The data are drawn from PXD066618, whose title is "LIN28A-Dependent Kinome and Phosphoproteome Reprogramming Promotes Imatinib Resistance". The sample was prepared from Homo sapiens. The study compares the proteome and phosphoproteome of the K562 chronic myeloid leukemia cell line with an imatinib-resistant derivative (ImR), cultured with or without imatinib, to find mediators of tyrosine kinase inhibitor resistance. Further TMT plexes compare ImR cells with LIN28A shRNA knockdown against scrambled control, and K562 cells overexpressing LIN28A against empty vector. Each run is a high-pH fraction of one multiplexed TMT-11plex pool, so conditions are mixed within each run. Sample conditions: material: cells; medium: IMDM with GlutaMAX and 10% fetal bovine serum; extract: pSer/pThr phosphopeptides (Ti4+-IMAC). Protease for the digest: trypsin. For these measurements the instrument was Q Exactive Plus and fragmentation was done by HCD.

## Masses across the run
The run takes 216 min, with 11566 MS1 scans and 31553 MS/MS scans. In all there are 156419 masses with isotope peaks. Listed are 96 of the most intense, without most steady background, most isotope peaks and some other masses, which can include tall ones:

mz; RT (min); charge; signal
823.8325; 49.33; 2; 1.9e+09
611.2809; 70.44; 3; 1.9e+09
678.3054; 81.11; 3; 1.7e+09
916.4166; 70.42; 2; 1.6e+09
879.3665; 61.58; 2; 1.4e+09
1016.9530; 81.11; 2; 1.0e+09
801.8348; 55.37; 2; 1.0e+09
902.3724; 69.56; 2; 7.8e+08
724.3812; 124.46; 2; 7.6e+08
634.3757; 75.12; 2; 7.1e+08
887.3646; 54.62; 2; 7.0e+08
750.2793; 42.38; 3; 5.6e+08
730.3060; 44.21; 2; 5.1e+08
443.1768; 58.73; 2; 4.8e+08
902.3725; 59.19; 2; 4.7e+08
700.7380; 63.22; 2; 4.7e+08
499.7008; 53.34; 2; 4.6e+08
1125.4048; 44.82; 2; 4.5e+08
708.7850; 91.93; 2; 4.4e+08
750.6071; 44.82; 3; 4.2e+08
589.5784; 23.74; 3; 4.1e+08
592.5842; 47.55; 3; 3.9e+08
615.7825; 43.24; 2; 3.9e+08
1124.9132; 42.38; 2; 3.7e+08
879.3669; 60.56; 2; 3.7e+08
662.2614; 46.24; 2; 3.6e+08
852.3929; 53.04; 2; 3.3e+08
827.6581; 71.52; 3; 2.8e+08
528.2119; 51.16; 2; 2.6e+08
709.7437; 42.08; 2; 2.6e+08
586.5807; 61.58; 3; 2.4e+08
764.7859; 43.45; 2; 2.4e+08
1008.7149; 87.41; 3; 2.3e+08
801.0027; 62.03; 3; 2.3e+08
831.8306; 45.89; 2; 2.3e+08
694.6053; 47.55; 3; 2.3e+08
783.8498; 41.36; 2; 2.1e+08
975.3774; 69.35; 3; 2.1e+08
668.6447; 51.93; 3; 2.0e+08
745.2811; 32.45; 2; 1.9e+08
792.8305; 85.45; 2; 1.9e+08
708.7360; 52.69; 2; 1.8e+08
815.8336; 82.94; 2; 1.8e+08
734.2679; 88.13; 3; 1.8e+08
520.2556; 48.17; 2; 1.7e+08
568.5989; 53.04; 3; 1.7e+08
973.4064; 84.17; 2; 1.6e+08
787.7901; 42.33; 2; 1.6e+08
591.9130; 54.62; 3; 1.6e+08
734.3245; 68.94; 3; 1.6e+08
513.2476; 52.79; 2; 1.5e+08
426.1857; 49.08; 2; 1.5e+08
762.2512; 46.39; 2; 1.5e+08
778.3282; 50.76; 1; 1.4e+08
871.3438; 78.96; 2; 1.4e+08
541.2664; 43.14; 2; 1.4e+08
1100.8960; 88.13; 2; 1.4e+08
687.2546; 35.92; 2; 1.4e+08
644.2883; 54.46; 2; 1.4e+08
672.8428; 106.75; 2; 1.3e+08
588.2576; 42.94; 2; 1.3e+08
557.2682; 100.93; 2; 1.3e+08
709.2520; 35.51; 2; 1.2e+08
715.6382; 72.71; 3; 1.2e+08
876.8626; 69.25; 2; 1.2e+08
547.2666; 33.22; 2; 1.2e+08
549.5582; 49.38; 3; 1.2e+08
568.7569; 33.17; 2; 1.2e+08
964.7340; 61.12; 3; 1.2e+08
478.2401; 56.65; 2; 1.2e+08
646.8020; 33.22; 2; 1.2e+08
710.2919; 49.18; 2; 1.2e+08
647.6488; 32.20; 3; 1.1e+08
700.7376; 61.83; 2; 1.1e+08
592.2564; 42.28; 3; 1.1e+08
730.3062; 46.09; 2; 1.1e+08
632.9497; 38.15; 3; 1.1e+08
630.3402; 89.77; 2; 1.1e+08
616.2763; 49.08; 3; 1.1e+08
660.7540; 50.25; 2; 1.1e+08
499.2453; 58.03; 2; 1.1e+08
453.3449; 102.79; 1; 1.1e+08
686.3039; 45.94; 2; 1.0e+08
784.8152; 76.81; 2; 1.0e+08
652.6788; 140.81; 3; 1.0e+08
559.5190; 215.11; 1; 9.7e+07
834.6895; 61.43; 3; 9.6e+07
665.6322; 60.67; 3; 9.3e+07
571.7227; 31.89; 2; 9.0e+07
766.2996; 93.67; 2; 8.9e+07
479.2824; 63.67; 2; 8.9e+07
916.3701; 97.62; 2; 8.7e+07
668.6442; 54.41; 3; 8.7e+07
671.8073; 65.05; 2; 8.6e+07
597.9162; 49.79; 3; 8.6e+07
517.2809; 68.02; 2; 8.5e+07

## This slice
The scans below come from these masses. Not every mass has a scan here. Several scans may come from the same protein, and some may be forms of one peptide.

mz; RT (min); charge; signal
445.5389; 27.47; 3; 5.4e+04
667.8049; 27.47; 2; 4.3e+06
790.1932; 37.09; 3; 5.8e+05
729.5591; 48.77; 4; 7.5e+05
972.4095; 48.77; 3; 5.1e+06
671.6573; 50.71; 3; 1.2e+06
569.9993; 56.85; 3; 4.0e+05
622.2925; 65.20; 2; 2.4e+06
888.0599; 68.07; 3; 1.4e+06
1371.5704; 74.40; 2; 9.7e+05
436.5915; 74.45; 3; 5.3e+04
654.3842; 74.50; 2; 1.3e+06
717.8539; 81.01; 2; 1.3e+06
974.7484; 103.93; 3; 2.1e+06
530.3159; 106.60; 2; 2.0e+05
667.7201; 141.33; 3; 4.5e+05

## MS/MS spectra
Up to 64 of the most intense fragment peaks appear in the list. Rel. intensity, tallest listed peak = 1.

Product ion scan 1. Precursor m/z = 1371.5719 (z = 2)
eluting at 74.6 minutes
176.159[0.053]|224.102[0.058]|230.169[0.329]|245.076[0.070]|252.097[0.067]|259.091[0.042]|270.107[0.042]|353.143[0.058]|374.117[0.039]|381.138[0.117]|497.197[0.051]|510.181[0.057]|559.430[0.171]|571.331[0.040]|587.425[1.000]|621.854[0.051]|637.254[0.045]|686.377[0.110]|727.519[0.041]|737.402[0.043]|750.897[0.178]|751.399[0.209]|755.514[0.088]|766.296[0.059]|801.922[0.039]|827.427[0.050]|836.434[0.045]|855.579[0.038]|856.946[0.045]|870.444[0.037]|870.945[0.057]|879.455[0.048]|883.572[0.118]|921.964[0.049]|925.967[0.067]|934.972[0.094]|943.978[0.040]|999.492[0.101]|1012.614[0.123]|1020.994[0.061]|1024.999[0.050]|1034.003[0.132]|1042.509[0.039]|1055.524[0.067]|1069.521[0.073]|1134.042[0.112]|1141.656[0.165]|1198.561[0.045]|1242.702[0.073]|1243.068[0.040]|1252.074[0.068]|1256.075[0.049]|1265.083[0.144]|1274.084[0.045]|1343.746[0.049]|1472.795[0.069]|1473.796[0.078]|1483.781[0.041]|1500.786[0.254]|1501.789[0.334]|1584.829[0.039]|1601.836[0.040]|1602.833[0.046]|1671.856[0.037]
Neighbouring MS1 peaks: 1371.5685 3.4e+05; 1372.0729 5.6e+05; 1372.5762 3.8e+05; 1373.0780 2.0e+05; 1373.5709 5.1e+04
Ions assigned: 230.17 [tag ion], 245.08 [y2-H2O], 259.09 [EE internal], 374.12 [y3-H2O], 559.43 [a1], 587.43 [b1], 727.52 [a3], 750.90 [b9++], 751.40 [b9++ 13C], 755.51 [b3], 855.58 [a4], 879.46 [b12-H3PO4++], 883.57 [b4], 1012.61 [b5], 1141.66 [b6], 1242.70 [b7], 1472.80 [a9], 1473.80 [a9 13C], 1500.79 [b9], 1501.79 [b9 13C], 1601.84 [b10], 1602.83 [b10 13C]
Putative IDs:
1. [TMT6plex]-K[TMT6plex]PAQEETEETSS[Phospho]QES[Phospho]AEED - 45%
2. [TMT6plex]-K[TMT6plex]PAQEETEETS[Phospho]SQES[Phospho]AEED - 40%
3. [TMT6plex]-K[TMT6plex]PAQEETEETS[Phospho]S[Phospho]QESAEED - 10%
The peaks do not settle the modification site.

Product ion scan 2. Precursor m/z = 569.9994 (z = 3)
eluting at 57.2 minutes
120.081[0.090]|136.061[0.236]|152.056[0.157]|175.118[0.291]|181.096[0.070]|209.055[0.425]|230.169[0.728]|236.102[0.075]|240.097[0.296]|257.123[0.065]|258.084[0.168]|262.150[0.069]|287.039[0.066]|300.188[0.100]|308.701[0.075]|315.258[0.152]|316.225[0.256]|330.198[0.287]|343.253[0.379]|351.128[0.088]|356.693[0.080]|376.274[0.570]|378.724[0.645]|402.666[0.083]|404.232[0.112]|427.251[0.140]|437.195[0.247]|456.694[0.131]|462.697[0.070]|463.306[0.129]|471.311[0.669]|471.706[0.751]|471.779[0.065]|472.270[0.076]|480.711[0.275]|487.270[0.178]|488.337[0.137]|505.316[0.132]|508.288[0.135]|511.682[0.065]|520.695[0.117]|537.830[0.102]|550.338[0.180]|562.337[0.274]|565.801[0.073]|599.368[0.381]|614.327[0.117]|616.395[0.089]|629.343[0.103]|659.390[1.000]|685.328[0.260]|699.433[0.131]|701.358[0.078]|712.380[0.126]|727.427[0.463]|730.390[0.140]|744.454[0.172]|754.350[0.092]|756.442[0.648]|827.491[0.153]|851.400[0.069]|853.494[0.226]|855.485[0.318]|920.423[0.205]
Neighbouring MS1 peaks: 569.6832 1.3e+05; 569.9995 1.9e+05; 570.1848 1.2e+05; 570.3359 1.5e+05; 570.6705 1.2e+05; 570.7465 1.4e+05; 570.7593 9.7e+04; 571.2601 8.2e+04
Ions assigned: 230.17 [tag ion], 257.12 [QQ internal], 315.26 [a1], 330.20 [y4++], 343.25 [b1], 376.27 [y1], 378.72 [y5++], 427.25 [y6++], 471.31 [b2], 505.32 [y2], 562.34 [y3], 599.37 [b3], 659.39 [y4], 699.43 [a4], 727.43 [b4], 756.44 [y5], 827.49 [a5], 853.49 [y6], 855.49 [b5]
Putative IDs:
1. [TMT6plex]-IQQQQPPPGEK[TMT6plex] - 99%

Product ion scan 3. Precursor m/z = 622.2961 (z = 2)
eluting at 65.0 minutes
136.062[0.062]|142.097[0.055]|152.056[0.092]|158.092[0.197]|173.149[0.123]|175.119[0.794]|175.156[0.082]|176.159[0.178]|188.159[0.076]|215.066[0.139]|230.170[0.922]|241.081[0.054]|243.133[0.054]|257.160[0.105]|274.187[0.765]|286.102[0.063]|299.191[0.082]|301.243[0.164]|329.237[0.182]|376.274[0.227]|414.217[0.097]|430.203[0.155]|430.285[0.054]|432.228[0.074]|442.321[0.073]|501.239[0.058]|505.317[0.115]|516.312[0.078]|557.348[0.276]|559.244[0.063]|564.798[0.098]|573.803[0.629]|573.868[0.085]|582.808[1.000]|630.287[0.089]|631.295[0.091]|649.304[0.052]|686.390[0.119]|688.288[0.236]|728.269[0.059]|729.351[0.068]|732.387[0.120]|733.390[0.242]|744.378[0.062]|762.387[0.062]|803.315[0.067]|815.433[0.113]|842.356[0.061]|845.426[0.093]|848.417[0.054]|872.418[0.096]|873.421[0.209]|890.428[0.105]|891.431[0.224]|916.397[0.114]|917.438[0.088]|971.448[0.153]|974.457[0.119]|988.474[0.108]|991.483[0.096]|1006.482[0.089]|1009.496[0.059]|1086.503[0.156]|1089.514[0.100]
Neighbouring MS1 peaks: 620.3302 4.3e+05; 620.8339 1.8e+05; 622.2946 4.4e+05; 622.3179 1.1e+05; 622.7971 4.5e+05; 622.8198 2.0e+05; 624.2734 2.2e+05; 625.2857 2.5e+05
Ions assigned: 158.09 [y1-NH3], 175.12 [y1], 230.17 [tag ion], 257.16 [y2-NH3], 274.19 [y2], 414.22 [b2-H3PO4], 516.31 [y4], 630.29 [b4-H3PO4], 728.27 [b4], 732.39 [y6], 872.42 [b6-H3PO4]
Putative IDs:
1. [TMT6plex]-S[Phospho]DSELEVR - 80%
2. [TMT6plex]-SDS[Phospho]ELEVR - 10%
The peaks do not settle the modification site.

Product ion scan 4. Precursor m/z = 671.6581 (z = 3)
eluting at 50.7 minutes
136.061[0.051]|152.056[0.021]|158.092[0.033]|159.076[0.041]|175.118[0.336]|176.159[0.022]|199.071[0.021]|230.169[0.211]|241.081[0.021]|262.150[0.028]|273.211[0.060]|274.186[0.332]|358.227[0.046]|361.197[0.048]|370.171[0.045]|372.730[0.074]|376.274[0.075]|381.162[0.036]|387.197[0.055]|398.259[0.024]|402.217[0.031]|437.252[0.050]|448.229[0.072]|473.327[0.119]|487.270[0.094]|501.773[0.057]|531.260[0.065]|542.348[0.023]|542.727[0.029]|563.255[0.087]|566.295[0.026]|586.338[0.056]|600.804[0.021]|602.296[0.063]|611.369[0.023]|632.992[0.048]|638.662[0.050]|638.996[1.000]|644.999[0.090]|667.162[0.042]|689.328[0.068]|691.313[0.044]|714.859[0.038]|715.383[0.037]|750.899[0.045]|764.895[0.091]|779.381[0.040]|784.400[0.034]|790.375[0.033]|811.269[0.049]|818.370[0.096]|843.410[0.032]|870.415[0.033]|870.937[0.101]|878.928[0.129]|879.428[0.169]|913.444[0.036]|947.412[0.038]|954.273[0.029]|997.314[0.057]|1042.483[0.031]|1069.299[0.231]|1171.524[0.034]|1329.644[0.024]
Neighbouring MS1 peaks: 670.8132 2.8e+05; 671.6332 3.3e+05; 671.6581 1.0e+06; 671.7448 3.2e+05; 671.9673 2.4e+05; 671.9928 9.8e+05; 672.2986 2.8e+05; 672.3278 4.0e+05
Ions assigned: 158.09 [y1-NH3], 175.12 [y1], 230.17 [tag ion], 358.23 [b1], 370.17 [y3-NH3], 372.73 [y4++], 387.20 [y3], 437.25 [y5++], 487.27 [b2], 501.77 [y6++], 566.30 [y7++], 586.34 [b3], 600.80 [y8-H3PO4++], 639.00 [precursor-H3PO4+++], 714.86 [y10-H3PO4++], 715.38 [b4], 764.90 [b9-H3PO4++], 779.38 [y11-H3PO4++], 784.40 [b5-H3PO4], 870.94 [b11-H3PO4++], 913.44 [b6-H3PO4], 1042.48 [b7-H3PO4], 1171.52 [b8-H3PO4], 1329.64 [y9-H3PO4]
Putative IDs:
1. [TMT6plex]-QEVES[Phospho]EEEK[TMT6plex]PDR - 99%

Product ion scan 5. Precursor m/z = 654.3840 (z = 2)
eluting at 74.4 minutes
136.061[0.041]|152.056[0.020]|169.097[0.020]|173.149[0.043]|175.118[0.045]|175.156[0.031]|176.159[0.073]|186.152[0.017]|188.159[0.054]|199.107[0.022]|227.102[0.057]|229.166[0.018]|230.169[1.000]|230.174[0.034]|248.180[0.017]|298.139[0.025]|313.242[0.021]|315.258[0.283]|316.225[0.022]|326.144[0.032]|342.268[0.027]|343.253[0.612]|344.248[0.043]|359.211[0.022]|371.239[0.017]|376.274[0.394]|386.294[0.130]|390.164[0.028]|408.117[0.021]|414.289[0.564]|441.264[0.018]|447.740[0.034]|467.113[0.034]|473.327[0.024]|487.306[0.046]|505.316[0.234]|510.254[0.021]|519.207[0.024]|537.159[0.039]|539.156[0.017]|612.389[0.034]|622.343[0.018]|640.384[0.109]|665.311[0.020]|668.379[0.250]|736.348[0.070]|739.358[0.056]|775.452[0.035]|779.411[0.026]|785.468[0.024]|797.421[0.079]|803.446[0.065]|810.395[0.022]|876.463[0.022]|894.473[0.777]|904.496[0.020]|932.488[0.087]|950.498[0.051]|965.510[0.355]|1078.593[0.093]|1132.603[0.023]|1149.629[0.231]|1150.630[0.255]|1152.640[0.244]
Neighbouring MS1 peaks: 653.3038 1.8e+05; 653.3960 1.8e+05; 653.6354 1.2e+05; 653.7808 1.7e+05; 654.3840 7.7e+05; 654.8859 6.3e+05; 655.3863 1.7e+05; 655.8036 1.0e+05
Ions assigned: 169.10 [AP internal], 199.11 [PE-CO internal], 227.10 [PE internal], 230.17 [tag ion], 298.14 [APE internal], 315.26 [a1], 343.25 [b1], 376.27 [y1], 386.29 [a2], 390.16 [PEY internal], 414.29 [b2], 447.74 [y5++], 487.31 [y2-H2O], 505.32 [y2], 519.21 [PEYE internal], 612.39 [a4], 640.38 [b4], 668.38 [y3], 775.45 [a5], 779.41 [y4-H2O], 797.42 [y4], 803.45 [b5], 876.46 [y5-H2O], 894.47 [y5], 904.50 [a6], 932.49 [b6], 965.51 [y6]
Putative IDs:
1. [TMT6plex]-LAPEYEK[TMT6plex] - 99%

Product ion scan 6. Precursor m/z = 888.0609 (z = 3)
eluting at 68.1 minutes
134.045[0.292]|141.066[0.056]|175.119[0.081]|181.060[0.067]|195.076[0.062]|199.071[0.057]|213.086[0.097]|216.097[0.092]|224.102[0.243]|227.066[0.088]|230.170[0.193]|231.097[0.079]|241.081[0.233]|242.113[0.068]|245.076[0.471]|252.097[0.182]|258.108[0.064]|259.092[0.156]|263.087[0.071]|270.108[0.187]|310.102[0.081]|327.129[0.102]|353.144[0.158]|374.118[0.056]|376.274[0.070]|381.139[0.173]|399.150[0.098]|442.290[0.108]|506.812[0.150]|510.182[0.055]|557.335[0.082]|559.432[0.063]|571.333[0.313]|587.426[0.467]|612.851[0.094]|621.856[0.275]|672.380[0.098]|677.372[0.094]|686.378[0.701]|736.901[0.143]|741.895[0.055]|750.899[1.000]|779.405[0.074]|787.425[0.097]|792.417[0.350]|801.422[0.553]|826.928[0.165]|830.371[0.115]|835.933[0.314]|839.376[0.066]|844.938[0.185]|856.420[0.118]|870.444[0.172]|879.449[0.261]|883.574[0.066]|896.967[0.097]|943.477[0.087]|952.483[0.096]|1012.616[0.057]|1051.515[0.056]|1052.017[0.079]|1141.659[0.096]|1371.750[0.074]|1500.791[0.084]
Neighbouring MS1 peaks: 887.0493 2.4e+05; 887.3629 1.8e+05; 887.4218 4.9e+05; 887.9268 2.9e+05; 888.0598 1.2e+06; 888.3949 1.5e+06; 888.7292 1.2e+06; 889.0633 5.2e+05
Ions assigned: 134.05 [y1], 213.09 [ET-H2O internal], 216.10 [SQ internal], 230.17 [tag ion], 231.10 [ET internal], 241.08 [EE-H2O internal], 245.08 [y2-H2O], 258.11 [QE internal], 259.09 [EE internal], 263.09 [y2], 374.12 [y3-H2O], 442.29 [b4++], 506.81 [b5++], 559.43 [a1], 571.33 [b6++], 587.43 [b1], 612.85 [b7-H2O++], 621.86 [b7++], 677.37 [b8-H2O++], 686.38 [b8++], 741.90 [b9-H2O++], 750.90 [b9++], 792.42 [b10-H3PO4++], 835.93 [b11-H3PO4++], 879.45 [b12-H3PO4++], 883.57 [b4], 943.48 [b13-H3PO4++], 1012.62 [b5], 1051.52 [b15-H3PO4++], 1052.02 [b15-H3PO4++ 13C], 1141.66 [b6], 1371.75 [b8], 1500.79 [b9]
Putative IDs:
1. [TMT6plex]-K[TMT6plex]PAQEETEET[Phospho]SSQESAEED - 35%
2. [TMT6plex]-K[TMT6plex]PAQEETEETSS[Phospho]QESAEED - 30%
3. [TMT6plex]-K[TMT6plex]PAQEETEETS[Phospho]SQESAEED - 25%
4. [TMT6plex]-K[TMT6plex]PAQEETEETSSQES[Phospho]AEED - 5%
The peaks do not settle the modification site.

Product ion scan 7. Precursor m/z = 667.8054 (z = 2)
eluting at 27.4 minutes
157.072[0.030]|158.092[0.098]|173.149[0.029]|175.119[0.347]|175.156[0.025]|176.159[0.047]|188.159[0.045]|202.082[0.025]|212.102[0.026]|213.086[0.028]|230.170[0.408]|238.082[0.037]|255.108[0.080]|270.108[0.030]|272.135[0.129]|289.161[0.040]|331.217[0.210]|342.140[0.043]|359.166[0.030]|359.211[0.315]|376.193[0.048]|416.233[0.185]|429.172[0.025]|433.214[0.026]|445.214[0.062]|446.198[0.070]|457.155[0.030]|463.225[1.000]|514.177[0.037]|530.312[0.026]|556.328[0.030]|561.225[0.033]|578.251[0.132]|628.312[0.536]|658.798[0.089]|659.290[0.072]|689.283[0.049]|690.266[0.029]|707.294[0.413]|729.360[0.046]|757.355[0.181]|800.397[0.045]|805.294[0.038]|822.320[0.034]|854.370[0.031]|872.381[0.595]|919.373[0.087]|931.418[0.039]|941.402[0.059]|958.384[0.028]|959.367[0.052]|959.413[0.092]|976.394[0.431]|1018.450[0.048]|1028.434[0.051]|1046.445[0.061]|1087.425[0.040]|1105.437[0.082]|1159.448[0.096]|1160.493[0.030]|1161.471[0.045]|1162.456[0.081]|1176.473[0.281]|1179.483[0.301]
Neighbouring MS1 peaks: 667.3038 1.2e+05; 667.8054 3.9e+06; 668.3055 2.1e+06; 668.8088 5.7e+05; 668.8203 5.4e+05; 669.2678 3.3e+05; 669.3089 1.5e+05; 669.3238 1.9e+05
Ions assigned: 158.09 [y1-NH3], 175.12 [y1], 202.08 [SN internal], 213.09 [PD internal], 230.17 [tag ion], 270.11 [GPD internal], 272.14 [y2-NH3], 289.16 [y2], 331.22 [a1], 359.17 [y3-NH3], 359.21 [b1], 376.19 [y3], 416.23 [b2], 445.21 [y4-H2O], 446.20 [y4-NH3], 457.16 [PDED internal], 463.23 [y4], 561.23 [y5-NH3], 578.25 [y5], 628.31 [b4], 658.80 [precursor-H2O++], 659.29 [precursor-NH3++], 689.28 [y6-H2O], 690.27 [y6-NH3], 707.29 [y6], 729.36 [a5], 757.36 [b5], 805.29 [y7-NH3], 822.32 [y7], 854.37 [b6-H2O], 872.38 [b6], 919.37 [y8], 931.42 [a7], 941.40 [b7-H2O], 958.38 [y9-H2O], 959.37 [y9-NH3], 959.41 [b7], 976.39 [y9], 1018.45 [a8], 1028.43 [b8-H2O], 1046.45 [b8], 1160.49 [b9]
Putative IDs:
1. [TMT6plex]-EGPDEDSSNR - 99%

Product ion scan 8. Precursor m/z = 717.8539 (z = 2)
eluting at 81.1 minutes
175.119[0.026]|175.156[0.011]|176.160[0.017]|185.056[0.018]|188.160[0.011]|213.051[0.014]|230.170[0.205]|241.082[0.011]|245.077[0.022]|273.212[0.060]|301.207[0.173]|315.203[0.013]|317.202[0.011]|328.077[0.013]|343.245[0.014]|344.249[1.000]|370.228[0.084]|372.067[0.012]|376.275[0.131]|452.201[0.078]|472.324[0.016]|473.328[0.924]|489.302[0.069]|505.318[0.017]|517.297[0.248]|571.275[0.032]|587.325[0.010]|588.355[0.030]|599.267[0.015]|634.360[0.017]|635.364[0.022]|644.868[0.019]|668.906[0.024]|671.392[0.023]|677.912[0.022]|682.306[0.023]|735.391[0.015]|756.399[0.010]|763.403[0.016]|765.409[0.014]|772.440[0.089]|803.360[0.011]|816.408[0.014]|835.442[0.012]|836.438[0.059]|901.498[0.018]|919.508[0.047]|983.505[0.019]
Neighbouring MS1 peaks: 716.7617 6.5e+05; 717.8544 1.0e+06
Ions assigned: 230.17 [tag ion], 273.21 [a1], 301.21 [b1], 376.28 [y1], 452.20 [b2], 473.33 [y2], 571.28 [a3], 588.36 [y3], 599.27 [b3], 671.39 [y4-CH4SO], 682.31 [b4-H2O], 735.39 [y4], 772.44 [y5-CH4SO], 836.44 [y5], 919.51 [y6-CH4SO], 983.51 [y6]
Putative IDs:
1. [TMT6plex]-AC[Trioxidation]FTM[Oxidation]DPK[TMT6plex] - 90%

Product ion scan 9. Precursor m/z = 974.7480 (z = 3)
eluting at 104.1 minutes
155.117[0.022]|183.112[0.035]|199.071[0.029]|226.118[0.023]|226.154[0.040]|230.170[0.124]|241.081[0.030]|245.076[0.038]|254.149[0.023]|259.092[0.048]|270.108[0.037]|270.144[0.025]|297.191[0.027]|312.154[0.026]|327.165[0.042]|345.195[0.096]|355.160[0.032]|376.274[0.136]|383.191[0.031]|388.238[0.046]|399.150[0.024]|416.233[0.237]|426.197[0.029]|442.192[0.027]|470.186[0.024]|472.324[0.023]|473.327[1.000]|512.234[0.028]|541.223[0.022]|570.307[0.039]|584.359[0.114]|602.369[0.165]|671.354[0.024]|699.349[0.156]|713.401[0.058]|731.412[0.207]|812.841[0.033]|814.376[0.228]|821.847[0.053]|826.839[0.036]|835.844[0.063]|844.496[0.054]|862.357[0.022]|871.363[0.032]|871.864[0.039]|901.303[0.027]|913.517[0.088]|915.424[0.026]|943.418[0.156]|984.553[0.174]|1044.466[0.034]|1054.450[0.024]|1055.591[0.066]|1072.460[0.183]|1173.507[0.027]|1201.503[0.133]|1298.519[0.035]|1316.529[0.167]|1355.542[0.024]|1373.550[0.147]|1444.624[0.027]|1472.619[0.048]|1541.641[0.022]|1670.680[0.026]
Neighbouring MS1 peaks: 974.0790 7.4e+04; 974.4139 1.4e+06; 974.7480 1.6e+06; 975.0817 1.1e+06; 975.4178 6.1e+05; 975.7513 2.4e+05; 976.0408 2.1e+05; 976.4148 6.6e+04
Ions assigned: 226.12 [APG internal], 230.17 [tag ion], 241.08 [EE-H2O internal], 245.08 [ED internal], 259.09 [EE internal], 345.20 [b1], 355.16 [APGE internal], 376.27 [y1], 388.24 [a2], 399.15 [PGED internal], 416.23 [b2], 473.33 [y2], 570.31 [b4], 584.36 [y3-H2O], 602.37 [y3], 671.35 [a5], 699.35 [b5], 713.40 [y4-H2O], 731.41 [y4], 814.38 [b6], 844.50 [y5], 913.52 [y6-H3PO4], 915.42 [a7], 943.42 [b7], 984.55 [y7-H3PO4], 1044.47 [a8], 1055.59 [y8-H3PO4], 1072.46 [b8], 1173.51 [a9], 1201.50 [b9], 1298.52 [b10-H2O], 1316.53 [b10], 1355.54 [b11-H2O], 1373.55 [b11], 1444.62 [a12], 1472.62 [b12], 1541.64 [b13-H3PO4], 1670.68 [b14-H3PO4]
Putative IDs:
1. [TMT6plex]-DAPGEDEEEDGVS[Phospho]EAAS[Phospho]LEEPK[TMT6plex] with an M+1 precursor - 99%

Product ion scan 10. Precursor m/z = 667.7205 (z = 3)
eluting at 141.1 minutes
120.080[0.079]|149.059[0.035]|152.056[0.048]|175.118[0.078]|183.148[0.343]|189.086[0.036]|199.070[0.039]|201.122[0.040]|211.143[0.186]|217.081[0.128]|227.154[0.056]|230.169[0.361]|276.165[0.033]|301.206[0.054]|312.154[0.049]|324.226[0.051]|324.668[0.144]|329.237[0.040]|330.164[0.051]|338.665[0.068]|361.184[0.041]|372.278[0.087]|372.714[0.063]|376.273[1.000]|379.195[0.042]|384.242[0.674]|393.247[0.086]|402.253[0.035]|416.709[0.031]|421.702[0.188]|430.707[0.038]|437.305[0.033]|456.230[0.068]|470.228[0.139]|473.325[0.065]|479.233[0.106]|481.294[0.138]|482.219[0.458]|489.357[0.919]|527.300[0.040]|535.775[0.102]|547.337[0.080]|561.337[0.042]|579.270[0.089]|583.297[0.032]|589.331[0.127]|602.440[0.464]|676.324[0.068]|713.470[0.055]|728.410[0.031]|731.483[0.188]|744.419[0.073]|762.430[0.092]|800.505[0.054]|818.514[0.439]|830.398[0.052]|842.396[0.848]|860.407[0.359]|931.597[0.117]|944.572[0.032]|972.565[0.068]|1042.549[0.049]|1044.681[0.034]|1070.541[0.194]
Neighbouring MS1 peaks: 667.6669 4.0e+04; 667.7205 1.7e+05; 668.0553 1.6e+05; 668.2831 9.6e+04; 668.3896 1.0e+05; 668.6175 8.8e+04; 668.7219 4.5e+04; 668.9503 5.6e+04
Ions assigned: 183.15 [PL-CO internal], 189.09 [SE-CO internal], 199.07 [SE-H2O internal], 201.12 [LS internal], 211.14 [PL internal], 217.08 [SE internal], 230.17 [tag ion], 301.21 [b1], 312.15 [LSE-H2O internal], 324.23 [PLL internal], 330.16 [LSE internal], 376.27 [y1], 379.20 [PPPS internal], 384.24 [b2-H3PO4], 481.29 [b3-H3PO4], 482.22 [b2], 489.36 [y2], 579.27 [b3], 589.33 [PPPSPL internal], 602.44 [y3], 676.32 [b4], 713.47 [y4-H2O], 731.48 [y4], 762.43 [b6-H3PO4], 800.51 [y5-H2O], 818.51 [y5], 842.40 [b6-H2O], 860.41 [b6], 931.60 [y6], 972.57 [b8-H3PO4], 1042.55 [a8], 1044.68 [y7], 1070.54 [b8]
Putative IDs:
1. [TMT6plex]-AT[Phospho]PPPSPLLSELLK[TMT6plex] - 99%

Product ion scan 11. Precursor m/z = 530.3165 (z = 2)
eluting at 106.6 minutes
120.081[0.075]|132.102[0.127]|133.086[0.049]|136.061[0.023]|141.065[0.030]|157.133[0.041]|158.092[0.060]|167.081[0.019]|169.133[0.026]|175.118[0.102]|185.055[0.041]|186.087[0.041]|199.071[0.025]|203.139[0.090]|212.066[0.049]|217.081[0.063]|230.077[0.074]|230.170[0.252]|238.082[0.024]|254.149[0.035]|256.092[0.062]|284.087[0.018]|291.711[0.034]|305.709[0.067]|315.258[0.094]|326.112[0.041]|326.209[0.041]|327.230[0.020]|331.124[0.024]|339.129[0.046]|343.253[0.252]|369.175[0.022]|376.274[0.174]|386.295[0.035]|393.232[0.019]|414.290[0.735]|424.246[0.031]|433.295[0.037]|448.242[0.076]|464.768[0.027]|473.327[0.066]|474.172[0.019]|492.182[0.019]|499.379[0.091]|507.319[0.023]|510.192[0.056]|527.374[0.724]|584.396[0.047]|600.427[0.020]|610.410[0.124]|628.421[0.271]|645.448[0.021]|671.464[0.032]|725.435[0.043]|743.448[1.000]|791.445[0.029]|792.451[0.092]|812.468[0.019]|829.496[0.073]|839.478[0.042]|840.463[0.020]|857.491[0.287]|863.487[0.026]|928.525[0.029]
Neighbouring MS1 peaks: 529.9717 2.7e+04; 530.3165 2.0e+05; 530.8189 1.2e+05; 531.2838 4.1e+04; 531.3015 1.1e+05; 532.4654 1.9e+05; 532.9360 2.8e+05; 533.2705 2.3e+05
Ions assigned: 132.10 [y1], 158.09 [NA-CO internal], 186.09 [NA internal], 199.07 [TD-H2O internal], 203.14 [y2], 217.08 [TD internal], 230.08 [DN internal], 230.17 [tag ion], 315.26 [a1], 331.12 [TDN internal], 343.25 [b1], 386.30 [a2], 414.29 [b2], 499.38 [a3], 527.37 [b3], 600.43 [a4], 610.41 [b4-H2O], 628.42 [b4], 725.44 [b5-H2O], 743.45 [b5], 829.50 [a6], 839.48 [b6-H2O], 840.46 [b6-NH3], 857.49 [b6], 928.53 [b7]
Putative IDs:
1. [TMT6plex]-IALTDNAL - 99%

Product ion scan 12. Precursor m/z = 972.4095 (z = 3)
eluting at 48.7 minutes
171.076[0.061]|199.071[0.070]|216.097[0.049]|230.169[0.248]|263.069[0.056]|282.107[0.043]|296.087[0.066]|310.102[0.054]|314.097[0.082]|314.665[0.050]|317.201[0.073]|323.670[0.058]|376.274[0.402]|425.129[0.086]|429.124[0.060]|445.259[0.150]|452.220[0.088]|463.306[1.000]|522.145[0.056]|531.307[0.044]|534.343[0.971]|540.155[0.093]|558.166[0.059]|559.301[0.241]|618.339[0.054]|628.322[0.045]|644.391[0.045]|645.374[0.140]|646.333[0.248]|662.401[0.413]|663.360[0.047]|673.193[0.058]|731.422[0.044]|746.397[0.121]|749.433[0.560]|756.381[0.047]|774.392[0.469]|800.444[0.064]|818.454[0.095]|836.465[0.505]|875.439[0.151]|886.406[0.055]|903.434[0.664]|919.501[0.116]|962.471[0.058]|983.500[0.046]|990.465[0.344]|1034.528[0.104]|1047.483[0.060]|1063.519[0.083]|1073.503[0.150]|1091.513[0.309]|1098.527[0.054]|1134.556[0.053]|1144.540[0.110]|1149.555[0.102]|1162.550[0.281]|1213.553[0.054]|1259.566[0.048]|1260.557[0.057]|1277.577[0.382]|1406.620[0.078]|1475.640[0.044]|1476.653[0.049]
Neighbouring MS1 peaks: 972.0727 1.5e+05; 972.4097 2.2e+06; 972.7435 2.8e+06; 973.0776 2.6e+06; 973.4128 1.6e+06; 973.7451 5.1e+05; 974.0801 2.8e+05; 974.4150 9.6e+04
Ions assigned: 216.10 [SQ internal], 230.17 [tag ion], 263.07 [DM[Oxidation] internal], 317.20 [b1], 376.27 [y1], 445.26 [b2], 463.31 [y2], 531.31 [a3], 534.34 [y3], 559.30 [b3], 618.34 [a4], 628.32 [b4-H2O], 644.39 [y4-H2O], 645.37 [y4-NH3], 646.33 [b4], 662.40 [y4], 731.42 [y5-H2O], 746.40 [a5], 749.43 [y5], 756.38 [b5-H2O], 774.39 [b5], 818.45 [y6-H2O], 836.47 [y6], 875.44 [a6], 886.41 [b6-NH3], 903.43 [b6], 919.50 [y7-CH4SO], 962.47 [a7], 983.50 [y7], 990.47 [b7], 1034.53 [y8-CH4SO], 1063.52 [a8], 1073.50 [b8-H2O], 1091.51 [b8], 1098.53 [y8], 1134.56 [a9], 1144.54 [b9-H2O], 1149.56 [y9-CH4SO], 1162.55 [b9], 1213.55 [y9], 1259.57 [b10-H2O], 1260.56 [b10-NH3], 1277.58 [b10], 1406.62 [b11], 1475.64 [b12-H3PO4], 1476.65 [b12-H3PO4 13C]
Putative IDs:
1. [TMT6plex]-SQNSQESTADES[Phospho]EDDM[Oxidation]SSQASK[TMT6plex] - 99%

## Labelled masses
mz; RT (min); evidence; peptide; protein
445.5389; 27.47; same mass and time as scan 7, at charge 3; [TMT6plex]-EGPDEDSSNR; PDIA4
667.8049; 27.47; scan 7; [TMT6plex]-EGPDEDSSNR; PDIA4
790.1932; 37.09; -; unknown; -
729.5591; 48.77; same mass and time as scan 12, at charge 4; [TMT6plex]-SQNSQESTADES[Phospho]EDDM[Oxidation]SSQASK[TMT6plex]; FANCD2
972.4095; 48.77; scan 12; [TMT6plex]-SQNSQESTADES[Phospho]EDDM[Oxidation]SSQASK[TMT6plex]; FANCD2
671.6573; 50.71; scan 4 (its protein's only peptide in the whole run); [TMT6plex]-QEVES[Phospho]EEEK[TMT6plex]PDR; KAT14 (rests on one peptide)
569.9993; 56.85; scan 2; [TMT6plex]-IQQQQPPPGEK[TMT6plex]; VARS1
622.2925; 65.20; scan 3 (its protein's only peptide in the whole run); [TMT6plex]-S[Phospho]DSELEVR (site uncertain); LPIN3 (rests on one peptide)
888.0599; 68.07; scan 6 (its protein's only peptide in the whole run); [TMT6plex]-K[TMT6plex]PAQEETEET[Phospho]SSQESAEED (site uncertain); HMGA2 (rests on one peptide)
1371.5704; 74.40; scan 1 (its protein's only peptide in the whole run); [TMT6plex]-K[TMT6plex]PAQEETEETSS[Phospho]QES[Phospho]AEED (site uncertain); HMGA2 (rests on one peptide)
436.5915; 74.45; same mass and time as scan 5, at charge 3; [TMT6plex]-LAPEYEK[TMT6plex]; PDIA4
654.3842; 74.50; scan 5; [TMT6plex]-LAPEYEK[TMT6plex]; PDIA4
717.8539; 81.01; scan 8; [TMT6plex]-AC[Trioxidation]FTM[Oxidation]DPK[TMT6plex]; VARS1
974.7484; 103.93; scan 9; [TMT6plex]-DAPGEDEEEDGVS[Phospho]EAAS[Phospho]LEEPK[TMT6plex] with an M+1 precursor; BRD8 (or a close relative)
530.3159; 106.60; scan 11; [TMT6plex]-IALTDNAL; RPL7
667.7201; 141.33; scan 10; [TMT6plex]-AT[Phospho]PPPSPLLSELLK[TMT6plex]; BRD8 (or a close relative)

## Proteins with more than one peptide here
- Scans 2 and 8: 2 peptides of Valine--tRNA ligase (VARS1, P26640). These scans cover residues 253-263 and 443-450 of its 1264 residues.
- Scans 5 and 7: 2 peptides of Protein disulfide-isomerase A4 (PDIA4, P13667). These scans cover residues 25-34 and 212-218 of its 645 residues.
- Scans 9 and 10: 2 peptides of Isoform 2 of Bromodomain-containing protein 8 (BRD8, Q9H0E9-2). These scans cover residues 263-276 and 698-719 of its 951 residues. Each could also come from a close relative.